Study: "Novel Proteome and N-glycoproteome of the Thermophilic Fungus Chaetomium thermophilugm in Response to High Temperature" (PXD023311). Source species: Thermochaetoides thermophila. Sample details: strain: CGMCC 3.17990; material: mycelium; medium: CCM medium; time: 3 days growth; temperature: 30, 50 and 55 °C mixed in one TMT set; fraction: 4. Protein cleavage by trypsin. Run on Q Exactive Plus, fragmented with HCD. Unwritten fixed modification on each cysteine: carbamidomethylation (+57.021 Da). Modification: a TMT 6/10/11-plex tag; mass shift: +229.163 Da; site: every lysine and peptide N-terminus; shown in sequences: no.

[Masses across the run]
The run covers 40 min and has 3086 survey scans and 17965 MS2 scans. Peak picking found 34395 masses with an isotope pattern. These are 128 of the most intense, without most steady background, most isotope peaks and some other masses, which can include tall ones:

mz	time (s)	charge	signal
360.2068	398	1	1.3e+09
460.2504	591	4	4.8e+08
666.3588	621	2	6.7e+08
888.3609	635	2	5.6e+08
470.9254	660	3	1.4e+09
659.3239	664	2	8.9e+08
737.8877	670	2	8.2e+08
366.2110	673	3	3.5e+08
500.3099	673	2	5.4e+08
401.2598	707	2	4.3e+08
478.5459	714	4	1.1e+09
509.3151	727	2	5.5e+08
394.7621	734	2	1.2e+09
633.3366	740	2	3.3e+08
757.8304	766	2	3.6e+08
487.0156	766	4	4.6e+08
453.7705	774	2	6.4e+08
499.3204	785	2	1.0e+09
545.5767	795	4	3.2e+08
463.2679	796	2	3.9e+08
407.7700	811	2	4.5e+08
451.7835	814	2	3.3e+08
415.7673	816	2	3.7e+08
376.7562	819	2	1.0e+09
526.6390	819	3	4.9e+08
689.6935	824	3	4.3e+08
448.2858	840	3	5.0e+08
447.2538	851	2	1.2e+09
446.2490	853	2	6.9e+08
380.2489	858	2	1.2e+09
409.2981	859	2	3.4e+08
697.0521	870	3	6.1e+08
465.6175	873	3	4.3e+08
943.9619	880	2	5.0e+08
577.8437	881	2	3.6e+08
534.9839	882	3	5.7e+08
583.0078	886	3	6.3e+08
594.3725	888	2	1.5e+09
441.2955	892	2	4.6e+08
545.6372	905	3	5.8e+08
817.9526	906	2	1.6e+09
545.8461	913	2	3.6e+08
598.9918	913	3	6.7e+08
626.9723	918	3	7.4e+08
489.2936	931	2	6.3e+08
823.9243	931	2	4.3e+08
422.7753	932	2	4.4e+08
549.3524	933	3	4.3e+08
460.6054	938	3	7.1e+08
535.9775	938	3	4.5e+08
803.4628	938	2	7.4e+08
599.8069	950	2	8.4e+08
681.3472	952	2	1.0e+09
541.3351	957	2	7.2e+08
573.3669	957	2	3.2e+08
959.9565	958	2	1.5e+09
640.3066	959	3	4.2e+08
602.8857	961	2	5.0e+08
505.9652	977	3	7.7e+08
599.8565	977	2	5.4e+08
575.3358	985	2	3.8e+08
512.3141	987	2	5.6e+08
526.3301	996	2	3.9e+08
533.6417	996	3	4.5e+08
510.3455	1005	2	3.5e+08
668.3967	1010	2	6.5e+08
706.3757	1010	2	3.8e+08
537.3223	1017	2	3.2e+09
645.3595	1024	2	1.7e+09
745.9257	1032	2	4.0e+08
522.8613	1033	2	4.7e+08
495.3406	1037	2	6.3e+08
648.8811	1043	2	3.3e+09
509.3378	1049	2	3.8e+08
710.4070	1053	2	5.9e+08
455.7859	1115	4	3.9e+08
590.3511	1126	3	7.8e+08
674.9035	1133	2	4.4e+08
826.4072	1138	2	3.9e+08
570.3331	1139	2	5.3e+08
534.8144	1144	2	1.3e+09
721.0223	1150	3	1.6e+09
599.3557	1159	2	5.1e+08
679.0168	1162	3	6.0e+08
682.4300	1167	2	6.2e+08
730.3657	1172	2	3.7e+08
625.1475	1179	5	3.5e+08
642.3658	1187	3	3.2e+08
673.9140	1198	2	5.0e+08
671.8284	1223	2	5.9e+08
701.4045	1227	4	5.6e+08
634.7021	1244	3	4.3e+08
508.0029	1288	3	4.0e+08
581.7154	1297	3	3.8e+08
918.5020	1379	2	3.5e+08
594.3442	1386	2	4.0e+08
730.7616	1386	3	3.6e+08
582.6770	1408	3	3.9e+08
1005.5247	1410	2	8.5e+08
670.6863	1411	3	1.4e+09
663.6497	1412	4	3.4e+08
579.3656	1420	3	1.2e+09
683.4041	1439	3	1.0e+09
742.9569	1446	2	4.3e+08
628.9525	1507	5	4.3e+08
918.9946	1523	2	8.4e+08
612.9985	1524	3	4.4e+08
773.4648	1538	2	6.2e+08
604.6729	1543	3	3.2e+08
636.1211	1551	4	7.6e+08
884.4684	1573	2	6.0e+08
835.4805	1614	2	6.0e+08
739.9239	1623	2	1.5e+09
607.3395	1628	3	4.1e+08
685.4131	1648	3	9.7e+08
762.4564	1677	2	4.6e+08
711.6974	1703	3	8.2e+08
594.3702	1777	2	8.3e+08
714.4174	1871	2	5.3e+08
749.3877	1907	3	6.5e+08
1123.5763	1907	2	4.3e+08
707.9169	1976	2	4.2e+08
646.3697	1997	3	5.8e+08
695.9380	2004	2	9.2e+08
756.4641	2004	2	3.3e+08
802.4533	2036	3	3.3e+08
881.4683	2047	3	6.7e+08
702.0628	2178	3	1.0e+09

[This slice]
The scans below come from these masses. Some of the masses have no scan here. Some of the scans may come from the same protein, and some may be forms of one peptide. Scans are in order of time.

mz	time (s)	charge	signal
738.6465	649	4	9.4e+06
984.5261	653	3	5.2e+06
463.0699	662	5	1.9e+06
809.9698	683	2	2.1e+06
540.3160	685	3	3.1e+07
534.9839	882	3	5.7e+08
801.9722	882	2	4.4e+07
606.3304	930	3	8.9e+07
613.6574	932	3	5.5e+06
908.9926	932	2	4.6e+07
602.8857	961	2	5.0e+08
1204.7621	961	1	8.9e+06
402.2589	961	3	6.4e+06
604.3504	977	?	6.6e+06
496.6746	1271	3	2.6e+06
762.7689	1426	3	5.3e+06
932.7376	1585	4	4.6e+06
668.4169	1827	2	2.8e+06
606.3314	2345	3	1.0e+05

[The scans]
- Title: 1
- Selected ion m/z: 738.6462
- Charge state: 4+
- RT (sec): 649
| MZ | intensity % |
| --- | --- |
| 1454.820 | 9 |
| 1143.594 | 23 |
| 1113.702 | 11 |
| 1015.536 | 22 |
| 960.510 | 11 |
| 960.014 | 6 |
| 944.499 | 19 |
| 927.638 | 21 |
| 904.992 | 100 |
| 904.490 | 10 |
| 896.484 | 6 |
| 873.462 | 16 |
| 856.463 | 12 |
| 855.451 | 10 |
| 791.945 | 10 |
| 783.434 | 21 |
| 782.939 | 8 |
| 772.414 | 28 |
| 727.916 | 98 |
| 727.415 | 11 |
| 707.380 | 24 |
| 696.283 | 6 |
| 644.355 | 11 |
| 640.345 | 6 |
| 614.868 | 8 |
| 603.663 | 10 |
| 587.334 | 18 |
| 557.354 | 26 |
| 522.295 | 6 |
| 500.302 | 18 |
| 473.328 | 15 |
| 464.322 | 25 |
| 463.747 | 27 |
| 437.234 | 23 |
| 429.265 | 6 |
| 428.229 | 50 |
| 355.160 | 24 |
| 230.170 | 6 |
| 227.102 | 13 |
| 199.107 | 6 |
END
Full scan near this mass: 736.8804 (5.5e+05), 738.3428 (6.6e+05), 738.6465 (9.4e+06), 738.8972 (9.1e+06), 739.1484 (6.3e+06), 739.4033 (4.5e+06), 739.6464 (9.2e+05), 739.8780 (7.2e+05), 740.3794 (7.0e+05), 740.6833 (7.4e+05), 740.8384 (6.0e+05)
Marked peaks:
mz,ion
199.107,internal PE-CO
227.102,internal PE
230.170,intact tag
355.160,internal QPE
429.265,b2
464.322,y4^2
473.328,y2
500.302,b3
557.354,y6^2
587.334,b4
603.663,y12^3
614.868,y7^2
644.355,b5
696.283,internal PEQPED
727.916,y9^2
772.414,b6
782.939,y10-H2O^2
783.434,y10-NH3^2
791.945,y10^2
855.451,b7-H2O
856.463,y11^2
873.462,b7
896.484,y12-NH3^2
904.992,y12^2
927.638,y4
944.499,b8
960.014,y13-H2O^2
960.510,y13-NH3^2
1015.536,b9
1113.702,y6
1143.594,b10
1454.820,y9
Possible sequences:
1. QAASGQTAAQPEQPEDGEPKPK (0.99)
Source protein: Uncharacterized protein (CTHT_0000880, G0RYX1, Chaetomium thermophilum)

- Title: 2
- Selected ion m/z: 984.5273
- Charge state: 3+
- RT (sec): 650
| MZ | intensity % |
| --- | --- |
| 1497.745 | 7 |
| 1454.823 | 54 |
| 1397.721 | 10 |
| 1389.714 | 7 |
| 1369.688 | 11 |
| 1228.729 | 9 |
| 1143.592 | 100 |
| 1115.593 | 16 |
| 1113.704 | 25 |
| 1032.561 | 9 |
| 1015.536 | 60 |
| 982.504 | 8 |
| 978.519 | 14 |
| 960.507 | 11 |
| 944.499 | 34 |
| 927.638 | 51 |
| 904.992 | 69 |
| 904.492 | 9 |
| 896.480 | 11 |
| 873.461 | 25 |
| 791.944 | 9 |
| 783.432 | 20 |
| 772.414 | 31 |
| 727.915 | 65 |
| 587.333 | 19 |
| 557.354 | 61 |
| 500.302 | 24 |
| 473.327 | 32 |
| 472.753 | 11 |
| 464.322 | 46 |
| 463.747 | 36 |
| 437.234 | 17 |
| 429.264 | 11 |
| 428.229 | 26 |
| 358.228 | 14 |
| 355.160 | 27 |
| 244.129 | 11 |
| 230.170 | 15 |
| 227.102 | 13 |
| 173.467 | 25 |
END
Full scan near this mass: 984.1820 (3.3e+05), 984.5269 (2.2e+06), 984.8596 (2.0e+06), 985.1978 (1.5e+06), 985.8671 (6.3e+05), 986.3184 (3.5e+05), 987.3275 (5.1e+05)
The same neutral mass as scan 1, at another charge and at about the same time. Shared peaks include that scan's y4, y4^2, y6, y6^2, y9, y9^2, y10^2 and y12^2.
Marked peaks:
mz,ion
227.102,internal PE
230.170,intact tag
244.129,internal TAA
355.160,internal QPE
358.228,b1
429.264,b2
464.322,y4^2
473.327,y2
500.302,b3
557.354,y6^2
587.333,b4
727.915,y9^2
772.414,b6
783.432,y10-NH3^2
791.944,y10^2
873.461,b7
896.480,y12-NH3^2
904.992,y12^2
927.638,y4
944.499,b8
960.507,y13-NH3^2
978.519,p-H2O^3
1015.536,b9
1113.704,y6
1115.593,a10
1143.592,b10
1228.729,y7
1369.688,b12
1454.823,y9
1497.745,b13
Possible sequences:
1. QAASGQTAAQPEQPEDGEPKPK (0.99)
Source protein: Uncharacterized protein (CTHT_0000880, G0RYX1, Chaetomium thermophilum)

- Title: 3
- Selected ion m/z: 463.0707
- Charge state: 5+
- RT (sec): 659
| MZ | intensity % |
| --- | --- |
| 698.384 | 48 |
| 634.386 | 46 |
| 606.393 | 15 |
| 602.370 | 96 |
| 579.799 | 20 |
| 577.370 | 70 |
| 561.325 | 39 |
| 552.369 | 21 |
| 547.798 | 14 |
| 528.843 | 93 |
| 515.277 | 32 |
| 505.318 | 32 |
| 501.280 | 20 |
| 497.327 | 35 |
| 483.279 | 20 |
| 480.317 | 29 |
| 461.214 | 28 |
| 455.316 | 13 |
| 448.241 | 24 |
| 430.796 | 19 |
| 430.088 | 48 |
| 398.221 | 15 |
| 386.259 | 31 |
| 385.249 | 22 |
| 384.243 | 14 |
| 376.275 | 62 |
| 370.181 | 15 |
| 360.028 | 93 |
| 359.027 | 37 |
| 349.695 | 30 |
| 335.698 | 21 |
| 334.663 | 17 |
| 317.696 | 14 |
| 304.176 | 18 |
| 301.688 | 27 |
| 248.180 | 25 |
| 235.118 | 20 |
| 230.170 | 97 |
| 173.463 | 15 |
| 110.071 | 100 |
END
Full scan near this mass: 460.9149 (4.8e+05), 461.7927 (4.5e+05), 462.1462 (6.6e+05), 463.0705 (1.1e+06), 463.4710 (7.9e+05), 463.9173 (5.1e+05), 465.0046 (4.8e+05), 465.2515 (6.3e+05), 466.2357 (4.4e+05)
Marked peaks:
mz,ion
110.071,Imm-H
230.170,intact tag
235.118,internal HP
301.688,y3^2
349.695,b4^2
376.275,y1
384.243,b2-CH4SO
385.249,y6^3
398.221,b5^2
448.241,b2
455.316,internal PK
461.214,internal PPHE
480.317,y4^2
497.327,b3-CH4SO
505.318,y2
515.277,b7^2
528.843,y5^2
552.369,internal PPK
561.325,b3
577.370,y6^2
579.799,b8^2
602.370,y3
634.386,b4-CH4SO
698.384,b4
Possible sequences:
1. M[Oxidation]ALHPPHEPPKPEK (0.99)
Source protein: Uncharacterized protein (CTHT_0000880, G0RYX1, Chaetomium thermophilum)

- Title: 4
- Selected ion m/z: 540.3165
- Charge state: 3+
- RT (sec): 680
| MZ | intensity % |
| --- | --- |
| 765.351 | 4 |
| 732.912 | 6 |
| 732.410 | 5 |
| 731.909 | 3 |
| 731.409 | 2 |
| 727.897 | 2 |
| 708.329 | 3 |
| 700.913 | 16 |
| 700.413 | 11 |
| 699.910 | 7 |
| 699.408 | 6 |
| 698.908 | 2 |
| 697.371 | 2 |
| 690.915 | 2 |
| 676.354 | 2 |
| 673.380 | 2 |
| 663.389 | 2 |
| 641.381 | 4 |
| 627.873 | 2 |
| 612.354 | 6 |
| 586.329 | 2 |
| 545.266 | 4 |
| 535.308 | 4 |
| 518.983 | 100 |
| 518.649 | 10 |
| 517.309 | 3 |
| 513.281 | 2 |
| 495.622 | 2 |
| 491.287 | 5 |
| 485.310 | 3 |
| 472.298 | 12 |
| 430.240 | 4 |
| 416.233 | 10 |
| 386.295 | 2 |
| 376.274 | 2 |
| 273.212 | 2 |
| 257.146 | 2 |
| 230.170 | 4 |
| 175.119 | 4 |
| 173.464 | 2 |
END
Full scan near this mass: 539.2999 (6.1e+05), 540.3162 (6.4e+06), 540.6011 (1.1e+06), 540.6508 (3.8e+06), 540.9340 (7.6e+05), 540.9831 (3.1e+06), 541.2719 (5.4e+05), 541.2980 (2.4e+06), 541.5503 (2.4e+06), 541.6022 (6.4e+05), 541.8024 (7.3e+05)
Marked peaks:
mz,ion
175.119,y1
230.170,intact tag
273.212,a1
386.295,a2
472.298,y6^2
517.309,b5^2
518.983,p-CH4SO^3
586.329,y5
612.354,b4-CH4SO
673.380,b8^2
676.354,b4
Possible sequences:
1. ALM[Oxidation]DKPTNVR (0.90)
Source protein: Elongation factor 2 (CTHT_0033570, G0S5T7, Chaetomium thermophilum)
Looks chimeric with: DAPPSGTGYDSAPR (3+), giving b2 416.233, y4 430.240, y5 545.266, b5 697.371, y6 708.329, y7 765.351

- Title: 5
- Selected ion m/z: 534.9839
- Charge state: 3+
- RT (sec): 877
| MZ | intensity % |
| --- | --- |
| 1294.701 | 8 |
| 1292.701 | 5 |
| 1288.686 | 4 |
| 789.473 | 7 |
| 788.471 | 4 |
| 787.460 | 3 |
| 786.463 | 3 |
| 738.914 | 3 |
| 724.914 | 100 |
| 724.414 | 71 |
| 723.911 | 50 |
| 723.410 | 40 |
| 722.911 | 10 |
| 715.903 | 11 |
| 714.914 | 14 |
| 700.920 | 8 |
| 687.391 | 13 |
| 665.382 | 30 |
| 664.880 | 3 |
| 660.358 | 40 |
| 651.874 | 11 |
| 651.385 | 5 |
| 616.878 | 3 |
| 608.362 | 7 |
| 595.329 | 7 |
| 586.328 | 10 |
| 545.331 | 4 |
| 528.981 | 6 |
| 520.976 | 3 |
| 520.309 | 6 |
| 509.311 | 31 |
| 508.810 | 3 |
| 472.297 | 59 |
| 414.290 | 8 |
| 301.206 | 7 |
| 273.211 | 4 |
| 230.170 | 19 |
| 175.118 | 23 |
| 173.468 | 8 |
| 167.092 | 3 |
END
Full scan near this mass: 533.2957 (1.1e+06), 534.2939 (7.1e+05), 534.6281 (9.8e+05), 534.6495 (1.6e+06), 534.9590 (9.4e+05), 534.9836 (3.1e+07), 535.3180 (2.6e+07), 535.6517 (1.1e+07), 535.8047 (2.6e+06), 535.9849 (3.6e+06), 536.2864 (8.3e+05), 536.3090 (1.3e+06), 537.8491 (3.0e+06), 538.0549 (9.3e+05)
Against scan 4, the neutral mass is about 16.00 Da lighter. Shared peaks include scan 4's y1, y5 and y6^2. Moved by the same mass, divided by the ion's charge: scan 4's b4 to 660.358, b5^2 to 509.311, b8^2 to 665.382.
Marked peaks:
mz,ion
175.118,y1
230.170,intact tag
273.211,a1
301.206,b1
414.290,b2
472.297,y6^2
509.311,b5^2
528.981,p-H2O^3
545.331,b3
586.328,y5
595.329,y8^2
608.362,b7^2
651.874,y9^2
660.358,b4
665.382,b8^2
714.914,b9^2
Possible sequences:
1. ALMDKPTNVR (0.99)
Source protein: Elongation factor 2 (CTHT_0033570, G0S5T7, Chaetomium thermophilum)

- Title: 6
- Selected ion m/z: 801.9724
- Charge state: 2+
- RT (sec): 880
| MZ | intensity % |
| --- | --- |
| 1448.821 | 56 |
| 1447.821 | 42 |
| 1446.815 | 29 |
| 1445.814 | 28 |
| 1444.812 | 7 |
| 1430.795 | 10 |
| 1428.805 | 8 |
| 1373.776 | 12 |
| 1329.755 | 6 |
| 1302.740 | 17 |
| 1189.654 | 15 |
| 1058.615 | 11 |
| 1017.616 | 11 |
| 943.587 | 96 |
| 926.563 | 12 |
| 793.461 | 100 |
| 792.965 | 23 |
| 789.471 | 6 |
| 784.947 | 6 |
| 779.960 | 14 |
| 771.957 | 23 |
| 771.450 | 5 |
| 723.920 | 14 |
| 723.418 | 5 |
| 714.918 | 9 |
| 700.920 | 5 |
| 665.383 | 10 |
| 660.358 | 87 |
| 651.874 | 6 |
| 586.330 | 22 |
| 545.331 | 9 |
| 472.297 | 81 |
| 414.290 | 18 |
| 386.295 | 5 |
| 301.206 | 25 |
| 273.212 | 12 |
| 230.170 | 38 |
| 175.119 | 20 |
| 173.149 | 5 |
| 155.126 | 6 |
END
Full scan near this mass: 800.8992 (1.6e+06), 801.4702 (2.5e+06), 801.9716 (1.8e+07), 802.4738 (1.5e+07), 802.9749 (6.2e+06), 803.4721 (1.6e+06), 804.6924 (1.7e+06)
Same neutral mass as scan 5, at another charge and at about the same time. Recurring here: that scan's b3, b4, b8^2, b9^2, y1, y5, y6^2 and y9^2.
Marked peaks:
mz,ion
175.119,y1
230.170,intact tag
273.212,a1
301.206,b1
386.295,a2
414.290,b2
472.297,y6^2
545.331,b3
586.330,y5
651.874,y9^2
660.358,b4
665.383,b8^2
714.918,b9^2
792.965,p-H2O^2
793.461,p-NH3^2
926.563,y6-NH3
943.587,y6
1017.616,b5
1058.615,y7
1189.654,y8
1302.740,y9
1329.755,b8
Possible sequences:
1. ALMDKPTNVR (0.99)
Source protein: Elongation factor 2 (CTHT_0033570, G0S5T7, Chaetomium thermophilum)

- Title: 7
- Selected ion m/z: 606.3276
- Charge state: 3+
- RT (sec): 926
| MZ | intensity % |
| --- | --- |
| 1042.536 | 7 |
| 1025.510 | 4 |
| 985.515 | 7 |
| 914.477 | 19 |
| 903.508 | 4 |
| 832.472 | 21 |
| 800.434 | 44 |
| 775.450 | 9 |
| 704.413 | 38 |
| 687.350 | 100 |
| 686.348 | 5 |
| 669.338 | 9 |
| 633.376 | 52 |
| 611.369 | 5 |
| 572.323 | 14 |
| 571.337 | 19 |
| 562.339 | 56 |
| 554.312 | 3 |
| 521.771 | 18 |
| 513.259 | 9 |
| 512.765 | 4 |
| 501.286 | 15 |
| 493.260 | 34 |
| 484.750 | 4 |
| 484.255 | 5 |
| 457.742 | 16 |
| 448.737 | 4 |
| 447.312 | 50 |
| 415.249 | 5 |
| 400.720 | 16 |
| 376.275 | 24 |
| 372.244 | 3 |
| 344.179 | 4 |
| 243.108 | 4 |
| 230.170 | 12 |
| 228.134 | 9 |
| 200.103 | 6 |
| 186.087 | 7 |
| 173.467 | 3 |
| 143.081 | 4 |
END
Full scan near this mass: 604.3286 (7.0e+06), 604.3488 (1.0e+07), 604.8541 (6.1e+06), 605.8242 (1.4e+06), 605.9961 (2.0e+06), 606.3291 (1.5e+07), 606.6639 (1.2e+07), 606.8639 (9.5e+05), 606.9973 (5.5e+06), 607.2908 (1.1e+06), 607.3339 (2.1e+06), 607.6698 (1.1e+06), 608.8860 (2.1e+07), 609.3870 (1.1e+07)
Marked peaks:
mz,ion
143.081,internal AA
186.087,internal NA
200.103,internal AGA
228.134,internal LN
230.170,intact tag
243.108,internal NAG
372.244,b2
376.275,y1
447.312,y2
501.286,b3
554.312,b4-H2O
562.339,y3
572.323,b4
633.376,y4
669.338,b5-H2O
687.350,b5
704.413,y5
775.450,y6
800.434,b6
832.472,y7
903.508,y8
914.477,b7
985.515,b8
1025.510,b9-NH3
1042.536,b9
Possible sequences:
1. AAEADLNAGAAADAK (0.99)
Source protein: CRAL-TRIO domain-containing protein (CTHT_0016350, G0S286, Chaetomium thermophilum)

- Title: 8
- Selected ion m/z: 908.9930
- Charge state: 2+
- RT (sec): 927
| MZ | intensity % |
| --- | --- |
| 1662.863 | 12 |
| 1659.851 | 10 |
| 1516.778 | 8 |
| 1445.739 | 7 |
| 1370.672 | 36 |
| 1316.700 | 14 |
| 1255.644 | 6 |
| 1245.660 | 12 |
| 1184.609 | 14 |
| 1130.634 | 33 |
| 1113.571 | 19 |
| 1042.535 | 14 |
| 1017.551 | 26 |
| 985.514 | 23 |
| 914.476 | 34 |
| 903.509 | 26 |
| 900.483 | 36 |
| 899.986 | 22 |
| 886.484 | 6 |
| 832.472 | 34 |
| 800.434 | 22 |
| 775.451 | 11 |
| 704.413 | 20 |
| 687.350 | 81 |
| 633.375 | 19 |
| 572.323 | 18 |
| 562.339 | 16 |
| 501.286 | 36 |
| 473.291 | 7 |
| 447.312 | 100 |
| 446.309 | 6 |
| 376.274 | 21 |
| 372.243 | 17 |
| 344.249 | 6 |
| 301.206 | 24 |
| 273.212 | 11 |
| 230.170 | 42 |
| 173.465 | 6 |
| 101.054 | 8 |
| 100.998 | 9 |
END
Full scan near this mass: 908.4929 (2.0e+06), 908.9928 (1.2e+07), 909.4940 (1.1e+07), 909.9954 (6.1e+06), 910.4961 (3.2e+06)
The same neutral mass as scan 7, in a different charge state and at about the same time. Shared peaks include that scan's y1, y2, y3, y4, y5, y6, y7 and y8.
Marked peaks:
mz,ion
230.170,intact tag
273.212,a1
301.206,b1
344.249,a2
372.243,b2
376.274,y1
447.312,y2
473.291,a3
501.286,b3
562.339,y3
572.323,b4
633.375,y4
687.350,b5
704.413,y5
775.451,y6
800.434,b6
832.472,y7
886.484,y8-NH3
899.986,p-H2O^2
900.483,p-NH3^2
903.509,y8
914.476,b7
985.514,b8
1017.551,y9
1042.535,b9
1113.571,b10
1130.634,y10
1184.609,b11
1245.660,y11
1255.644,b12
1316.700,y12
1370.672,b13
1445.739,y13
1516.778,y14
Possible sequences:
1. AAEADLNAGAAADAK (0.99)
Source protein: CRAL-TRIO domain-containing protein (CTHT_0016350, G0S286, Chaetomium thermophilum)

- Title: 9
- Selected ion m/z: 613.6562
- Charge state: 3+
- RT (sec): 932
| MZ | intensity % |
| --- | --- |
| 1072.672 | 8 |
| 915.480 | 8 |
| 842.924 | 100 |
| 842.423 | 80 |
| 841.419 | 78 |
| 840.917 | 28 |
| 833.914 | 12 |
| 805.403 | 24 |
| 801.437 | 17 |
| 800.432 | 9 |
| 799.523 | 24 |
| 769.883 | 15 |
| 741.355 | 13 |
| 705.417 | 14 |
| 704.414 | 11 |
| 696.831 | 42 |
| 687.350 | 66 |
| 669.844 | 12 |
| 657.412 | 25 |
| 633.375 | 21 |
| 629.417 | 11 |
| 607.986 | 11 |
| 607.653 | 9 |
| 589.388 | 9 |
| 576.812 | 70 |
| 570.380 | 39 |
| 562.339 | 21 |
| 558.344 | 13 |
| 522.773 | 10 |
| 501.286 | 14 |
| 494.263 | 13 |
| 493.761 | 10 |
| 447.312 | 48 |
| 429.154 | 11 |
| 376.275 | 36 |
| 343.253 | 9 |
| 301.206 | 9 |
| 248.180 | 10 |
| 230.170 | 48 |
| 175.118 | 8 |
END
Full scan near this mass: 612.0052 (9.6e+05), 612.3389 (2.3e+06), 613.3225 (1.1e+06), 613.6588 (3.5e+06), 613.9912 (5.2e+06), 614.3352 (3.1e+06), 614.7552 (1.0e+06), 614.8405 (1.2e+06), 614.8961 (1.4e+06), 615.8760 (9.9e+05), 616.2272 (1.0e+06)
Marked peaks: none made
Possible sequences: no reliable match

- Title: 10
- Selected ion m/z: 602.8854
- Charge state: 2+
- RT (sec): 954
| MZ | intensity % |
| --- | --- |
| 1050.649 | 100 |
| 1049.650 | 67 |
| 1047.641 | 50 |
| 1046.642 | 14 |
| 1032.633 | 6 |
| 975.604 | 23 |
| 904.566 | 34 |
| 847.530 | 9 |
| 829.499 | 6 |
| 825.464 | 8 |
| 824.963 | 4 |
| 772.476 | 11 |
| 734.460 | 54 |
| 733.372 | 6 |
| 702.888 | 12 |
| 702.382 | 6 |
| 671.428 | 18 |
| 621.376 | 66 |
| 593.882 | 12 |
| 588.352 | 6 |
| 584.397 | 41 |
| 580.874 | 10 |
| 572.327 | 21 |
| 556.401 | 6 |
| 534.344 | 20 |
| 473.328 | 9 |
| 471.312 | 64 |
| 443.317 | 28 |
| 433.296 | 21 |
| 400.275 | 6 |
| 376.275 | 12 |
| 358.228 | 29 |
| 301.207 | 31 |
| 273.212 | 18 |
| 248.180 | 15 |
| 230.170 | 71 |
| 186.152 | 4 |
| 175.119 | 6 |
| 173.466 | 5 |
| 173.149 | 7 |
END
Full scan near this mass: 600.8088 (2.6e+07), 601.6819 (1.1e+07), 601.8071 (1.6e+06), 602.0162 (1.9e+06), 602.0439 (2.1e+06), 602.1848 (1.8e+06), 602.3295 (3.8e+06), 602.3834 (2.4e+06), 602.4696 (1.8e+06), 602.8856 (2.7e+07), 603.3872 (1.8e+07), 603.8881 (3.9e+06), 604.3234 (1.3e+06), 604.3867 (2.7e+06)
Marked peaks:
mz,ion
230.170,intact tag
273.212,a1
301.207,b1
358.228,b2
376.275,y1
433.296,y2
443.317,a3
471.312,b3
534.344,y3
556.401,a4
584.397,b4
593.882,p-H2O^2
621.376,y4
671.428,b5
734.460,y5
772.476,b6
829.499,b7
904.566,y7
Possible sequences:
1. AGIISTGK (0.99)
Source protein: Elongation factor 2 (CTHT_0033570, G0S5T7, Chaetomium thermophilum)

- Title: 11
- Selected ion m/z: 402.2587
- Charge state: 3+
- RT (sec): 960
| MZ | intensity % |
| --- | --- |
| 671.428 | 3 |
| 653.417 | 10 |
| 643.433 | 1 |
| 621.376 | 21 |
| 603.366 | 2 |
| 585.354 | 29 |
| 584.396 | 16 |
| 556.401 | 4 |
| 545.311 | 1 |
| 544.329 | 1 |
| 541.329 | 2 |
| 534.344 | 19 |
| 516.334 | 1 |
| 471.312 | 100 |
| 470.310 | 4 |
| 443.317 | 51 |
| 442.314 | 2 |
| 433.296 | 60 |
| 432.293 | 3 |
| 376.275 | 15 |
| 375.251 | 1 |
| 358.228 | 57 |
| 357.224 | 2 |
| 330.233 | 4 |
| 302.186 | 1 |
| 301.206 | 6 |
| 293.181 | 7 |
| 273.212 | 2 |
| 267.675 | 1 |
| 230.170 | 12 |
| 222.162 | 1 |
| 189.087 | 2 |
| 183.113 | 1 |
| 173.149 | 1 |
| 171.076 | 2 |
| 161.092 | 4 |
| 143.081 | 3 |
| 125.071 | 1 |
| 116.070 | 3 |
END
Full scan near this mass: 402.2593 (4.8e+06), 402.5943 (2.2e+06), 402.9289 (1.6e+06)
The same neutral mass as scan 10, in a different charge state and at about the same time. Recurring here: that scan's b2, b3, b4, b5, y1, y2, y3 and y4.
Marked peaks:
mz,ion
161.092,internal ST-CO
171.076,internal ST-H2O
189.087,internal ST
230.170,intact tag
267.675,y3^2
273.212,a1
301.206,b1
302.186,y4-H2O^2
330.233,a2
358.228,b2
376.275,y1
433.296,y2
443.317,a3
471.312,b3
516.334,y3-H2O
534.344,y3
556.401,a4
584.396,b4
603.366,y4-H2O
621.376,y4
643.433,a5
653.417,b5-H2O
671.428,b5
Possible sequences:
1. AGIISTGK (0.99)
Source protein: Elongation factor 2 (CTHT_0033570, G0S5T7, Chaetomium thermophilum)

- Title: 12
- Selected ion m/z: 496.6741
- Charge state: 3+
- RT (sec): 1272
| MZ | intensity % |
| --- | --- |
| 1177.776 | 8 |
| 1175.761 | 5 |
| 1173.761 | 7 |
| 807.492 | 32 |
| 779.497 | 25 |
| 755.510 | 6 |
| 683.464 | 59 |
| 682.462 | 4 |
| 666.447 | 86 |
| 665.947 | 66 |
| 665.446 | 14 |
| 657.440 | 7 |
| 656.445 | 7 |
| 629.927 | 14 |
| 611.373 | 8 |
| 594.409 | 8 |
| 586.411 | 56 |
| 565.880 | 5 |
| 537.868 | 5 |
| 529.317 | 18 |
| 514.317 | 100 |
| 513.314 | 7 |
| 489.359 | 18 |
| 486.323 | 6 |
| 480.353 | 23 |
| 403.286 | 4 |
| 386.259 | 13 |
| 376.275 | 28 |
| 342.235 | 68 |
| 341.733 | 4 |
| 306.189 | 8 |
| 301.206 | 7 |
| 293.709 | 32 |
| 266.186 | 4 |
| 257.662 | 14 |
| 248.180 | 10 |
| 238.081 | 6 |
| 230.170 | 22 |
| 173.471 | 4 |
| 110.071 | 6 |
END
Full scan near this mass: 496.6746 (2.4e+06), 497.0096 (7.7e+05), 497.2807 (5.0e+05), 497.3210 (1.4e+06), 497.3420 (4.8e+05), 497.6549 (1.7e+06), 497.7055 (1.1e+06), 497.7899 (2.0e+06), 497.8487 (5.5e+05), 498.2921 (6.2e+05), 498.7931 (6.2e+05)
Marked peaks:
mz,ion
230.170,intact tag
301.206,b1
376.275,y1
480.353,y4^2
529.317,b3
537.868,y5^2
594.409,y6^2
Possible sequences:
1. AIDLIKK (0.85)
2. AIDLKIK (0.05)
Source protein: Uncharacterized protein (CTHT_0000880, G0RYX1, Chaetomium thermophilum)
Looks chimeric with: GVQPPVPPLK (3+), giving b2 386.259, y2 489.359, b3 514.317, y3 586.411, b4 611.373, y4 683.464, b6 807.492

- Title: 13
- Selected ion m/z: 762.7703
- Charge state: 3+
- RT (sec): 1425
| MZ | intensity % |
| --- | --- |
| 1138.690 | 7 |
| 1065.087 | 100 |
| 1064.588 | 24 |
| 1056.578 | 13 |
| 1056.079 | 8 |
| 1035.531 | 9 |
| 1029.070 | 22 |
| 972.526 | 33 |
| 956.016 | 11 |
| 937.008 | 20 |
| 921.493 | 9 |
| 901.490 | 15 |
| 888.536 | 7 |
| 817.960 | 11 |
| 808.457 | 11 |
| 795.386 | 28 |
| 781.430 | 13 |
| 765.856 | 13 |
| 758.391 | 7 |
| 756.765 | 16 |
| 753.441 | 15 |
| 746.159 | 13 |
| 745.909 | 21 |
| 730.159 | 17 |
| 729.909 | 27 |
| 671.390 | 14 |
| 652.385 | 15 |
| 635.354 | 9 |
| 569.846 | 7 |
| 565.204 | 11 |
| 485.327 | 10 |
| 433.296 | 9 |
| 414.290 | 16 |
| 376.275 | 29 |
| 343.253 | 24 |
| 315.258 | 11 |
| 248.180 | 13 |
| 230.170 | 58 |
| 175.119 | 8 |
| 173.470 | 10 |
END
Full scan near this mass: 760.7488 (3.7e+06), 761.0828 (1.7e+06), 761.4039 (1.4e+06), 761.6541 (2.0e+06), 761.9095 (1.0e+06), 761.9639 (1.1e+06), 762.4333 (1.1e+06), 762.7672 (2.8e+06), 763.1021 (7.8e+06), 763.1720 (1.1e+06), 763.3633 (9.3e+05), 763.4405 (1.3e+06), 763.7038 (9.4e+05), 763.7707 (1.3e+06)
Marked peaks:
mz,ion
230.170,intact tag
315.258,a1
343.253,b1
376.275,y1
414.290,b2
485.327,b3
569.846,y5^2
635.354,y3-NH3
652.385,y3
671.390,b5
753.441,b10^2
756.765,p-H2O^3
781.430,y4
808.457,y9^2
817.960,b11^2
901.490,y11^2
921.493,b7
937.008,y12^2
956.016,b13^2
972.526,y13^2
1035.531,b8
1138.690,y5
Possible sequences:
1. LAAGEYSNIKEFEK (0.99)
Source protein: Uncharacterized protein (CTHT_0000880, G0RYX1, Chaetomium thermophilum)

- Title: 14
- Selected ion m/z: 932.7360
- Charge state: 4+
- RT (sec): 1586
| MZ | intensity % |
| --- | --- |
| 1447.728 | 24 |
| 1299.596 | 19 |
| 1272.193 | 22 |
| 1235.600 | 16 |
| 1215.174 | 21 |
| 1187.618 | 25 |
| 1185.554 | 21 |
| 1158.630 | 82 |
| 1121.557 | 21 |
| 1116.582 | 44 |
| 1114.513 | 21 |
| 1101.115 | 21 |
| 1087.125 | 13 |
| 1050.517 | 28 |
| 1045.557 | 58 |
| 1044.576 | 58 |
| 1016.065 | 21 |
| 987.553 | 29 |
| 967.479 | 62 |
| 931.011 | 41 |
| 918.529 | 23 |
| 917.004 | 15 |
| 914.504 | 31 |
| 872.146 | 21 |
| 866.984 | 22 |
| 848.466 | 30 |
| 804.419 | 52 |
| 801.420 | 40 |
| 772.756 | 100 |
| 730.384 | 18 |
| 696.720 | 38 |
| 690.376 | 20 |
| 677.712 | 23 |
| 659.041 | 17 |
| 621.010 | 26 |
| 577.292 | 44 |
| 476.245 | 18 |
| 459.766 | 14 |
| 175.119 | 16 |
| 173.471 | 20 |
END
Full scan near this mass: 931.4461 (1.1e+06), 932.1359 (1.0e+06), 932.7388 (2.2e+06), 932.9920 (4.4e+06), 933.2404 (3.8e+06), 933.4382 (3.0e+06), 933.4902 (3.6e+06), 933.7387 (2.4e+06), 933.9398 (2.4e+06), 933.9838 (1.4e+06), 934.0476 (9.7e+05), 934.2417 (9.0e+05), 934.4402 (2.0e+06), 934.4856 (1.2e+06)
Marked peaks:
mz,ion
175.119,y1
459.766,b4^2
476.245,y4
577.292,y5
621.010,b12^3
677.712,b14^3
690.376,y6
696.720,b15^3
772.756,b17^3
804.419,y7
848.466,b19^3
866.984,b11^2
872.146,b20^3
918.529,b4
931.011,b12^2
967.479,y8
987.553,b13^2
1016.065,b14^2
1044.576,b15^2
1050.517,y9-CH4SO
1101.115,b16^2
1114.513,y9
1121.557,y10-CH4SO
1158.630,b17^2
1185.554,y10
1215.174,b18^2
1235.600,y11-CH4SO
1272.193,b19^2
1299.596,y11
Possible sequences:
1. TDKDGRPVYIEQLGGIDLNAM[Oxidation]YNITTAER (0.99)
Source protein: CRAL-TRIO domain-containing protein (CTHT_0016350, G0S286, Chaetomium thermophilum)

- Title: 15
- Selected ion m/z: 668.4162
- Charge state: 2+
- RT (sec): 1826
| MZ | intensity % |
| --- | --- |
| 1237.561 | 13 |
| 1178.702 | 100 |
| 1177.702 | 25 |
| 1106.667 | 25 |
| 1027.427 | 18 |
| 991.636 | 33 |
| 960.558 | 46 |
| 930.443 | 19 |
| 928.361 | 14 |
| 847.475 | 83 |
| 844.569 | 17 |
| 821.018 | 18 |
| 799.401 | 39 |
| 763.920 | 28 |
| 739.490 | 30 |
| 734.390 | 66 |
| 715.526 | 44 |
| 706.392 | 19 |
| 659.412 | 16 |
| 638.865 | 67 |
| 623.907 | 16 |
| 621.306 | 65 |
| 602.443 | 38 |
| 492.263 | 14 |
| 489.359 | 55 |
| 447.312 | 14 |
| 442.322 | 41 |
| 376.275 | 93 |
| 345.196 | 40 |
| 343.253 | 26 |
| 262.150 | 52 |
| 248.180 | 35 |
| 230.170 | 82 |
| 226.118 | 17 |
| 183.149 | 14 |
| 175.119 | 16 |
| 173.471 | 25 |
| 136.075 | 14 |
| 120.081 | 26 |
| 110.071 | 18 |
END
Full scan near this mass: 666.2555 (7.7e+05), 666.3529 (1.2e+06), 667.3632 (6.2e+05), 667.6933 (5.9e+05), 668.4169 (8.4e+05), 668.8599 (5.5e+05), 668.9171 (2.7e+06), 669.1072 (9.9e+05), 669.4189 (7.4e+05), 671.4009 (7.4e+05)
Marked peaks:
mz,ion
120.081,Imm-F
230.170,intact tag
345.196,b1
376.275,y1
489.359,y2
492.263,b2
602.443,y3
621.306,b3
659.412,p-H2O^2
706.392,a4
715.526,y4
734.390,b4
844.569,y5
847.475,b5
960.558,b6
991.636,y6
Possible sequences:
1. DFELIIK (0.99)
Source protein: Uncharacterized protein (CTHT_0000880, G0RYX1, Chaetomium thermophilum)

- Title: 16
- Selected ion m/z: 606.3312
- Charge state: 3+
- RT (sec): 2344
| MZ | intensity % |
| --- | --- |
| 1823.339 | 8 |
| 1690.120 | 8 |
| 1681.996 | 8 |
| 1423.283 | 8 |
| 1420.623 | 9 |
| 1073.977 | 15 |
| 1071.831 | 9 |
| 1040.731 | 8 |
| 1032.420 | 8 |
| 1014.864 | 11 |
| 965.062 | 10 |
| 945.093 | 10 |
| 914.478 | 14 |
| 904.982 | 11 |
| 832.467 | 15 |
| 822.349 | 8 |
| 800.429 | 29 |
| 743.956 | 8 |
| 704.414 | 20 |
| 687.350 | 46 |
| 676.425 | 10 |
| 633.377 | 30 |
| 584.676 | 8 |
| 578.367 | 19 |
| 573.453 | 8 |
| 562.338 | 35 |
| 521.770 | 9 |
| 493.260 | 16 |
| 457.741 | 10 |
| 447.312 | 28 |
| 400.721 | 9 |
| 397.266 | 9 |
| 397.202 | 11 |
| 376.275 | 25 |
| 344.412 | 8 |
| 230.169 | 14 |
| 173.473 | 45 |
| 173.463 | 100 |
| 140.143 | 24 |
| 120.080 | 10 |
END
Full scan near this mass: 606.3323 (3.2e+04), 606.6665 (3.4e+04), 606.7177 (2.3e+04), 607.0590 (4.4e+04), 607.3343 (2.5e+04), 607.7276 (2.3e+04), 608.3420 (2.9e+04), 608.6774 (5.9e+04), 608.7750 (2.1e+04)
The same neutral mass as scan 8, at another charge, but 24 min later. The peaks in common include scan 8's b6, b7, y1, y2, y3, y4, y5 and y7.
Marked peaks:
mz,ion
230.169,intact tag
376.275,y1
447.312,y2
562.338,y3
633.377,y4
687.350,b5
704.414,y5
800.429,b6
832.467,y7
914.478,b7
Possible sequences:
1. AAEADLNAGAAADAK (0.99)
Source protein: CRAL-TRIO domain-containing protein (CTHT_0016350, G0S286, Chaetomium thermophilum)

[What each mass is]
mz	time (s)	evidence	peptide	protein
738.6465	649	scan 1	QAASGQTAAQPEQPEDGEPKPK	Uncharacterized protein (G0RYX1)
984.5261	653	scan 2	QAASGQTAAQPEQPEDGEPKPK	Uncharacterized protein (G0RYX1)
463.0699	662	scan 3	M[Oxidation]ALHPPHEPPKPEK	Uncharacterized protein (G0RYX1)
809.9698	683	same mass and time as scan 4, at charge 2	ALM[Oxidation]DKPTNVR	Elongation factor 2 (G0S5T7)
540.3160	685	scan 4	ALM[Oxidation]DKPTNVR	Elongation factor 2 (G0S5T7)
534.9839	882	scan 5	ALMDKPTNVR	Elongation factor 2 (G0S5T7)
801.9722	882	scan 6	ALMDKPTNVR	Elongation factor 2 (G0S5T7)
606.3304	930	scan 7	AAEADLNAGAAADAK	CRAL-TRIO domain-containing protein (G0S286)
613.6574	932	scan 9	not assigned	-
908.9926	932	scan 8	AAEADLNAGAAADAK	CRAL-TRIO domain-containing protein (G0S286)
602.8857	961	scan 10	AGIISTGK	Elongation factor 2 (G0S5T7)
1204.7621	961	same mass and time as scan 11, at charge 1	AGIISTGK	Elongation factor 2 (G0S5T7)
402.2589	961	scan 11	AGIISTGK	Elongation factor 2 (G0S5T7)
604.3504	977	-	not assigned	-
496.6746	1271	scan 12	AIDLIKK	Uncharacterized protein (G0RYX1)
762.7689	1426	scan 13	LAAGEYSNIKEFEK	Uncharacterized protein (G0RYX1)
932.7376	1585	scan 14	TDKDGRPVYIEQLGGIDLNAM[Oxidation]YNITTAER	CRAL-TRIO domain-containing protein (G0S286)
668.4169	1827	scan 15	DFELIIK	Uncharacterized protein (G0RYX1)
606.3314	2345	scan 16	AAEADLNAGAAADAK	CRAL-TRIO domain-containing protein (G0S286)

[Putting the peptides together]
- Scans 1, 2, 3, 12, 13 and 15: 5 peptides of Uncharacterized protein (CTHT_0000880, G0RYX1, Chaetomium thermophilum). These scans cover residues 245-266, 383-396, 532-552 and 755-761 of its 887 residues.
- Scans 4, 5, 6, 10 and 11: 2 peptides of Elongation factor 2 (CTHT_0033570, G0S5T7, Chaetomium thermophilum). These scans cover residues 11-20 and 43-50 of its 845 residues.
- Scans 7, 8, 14 and 16: 2 peptides of CRAL-TRIO domain-containing protein (CTHT_0016350, G0S286, Chaetomium thermophilum). These scans cover residues 120-148 and 318-332 of its 341 residues.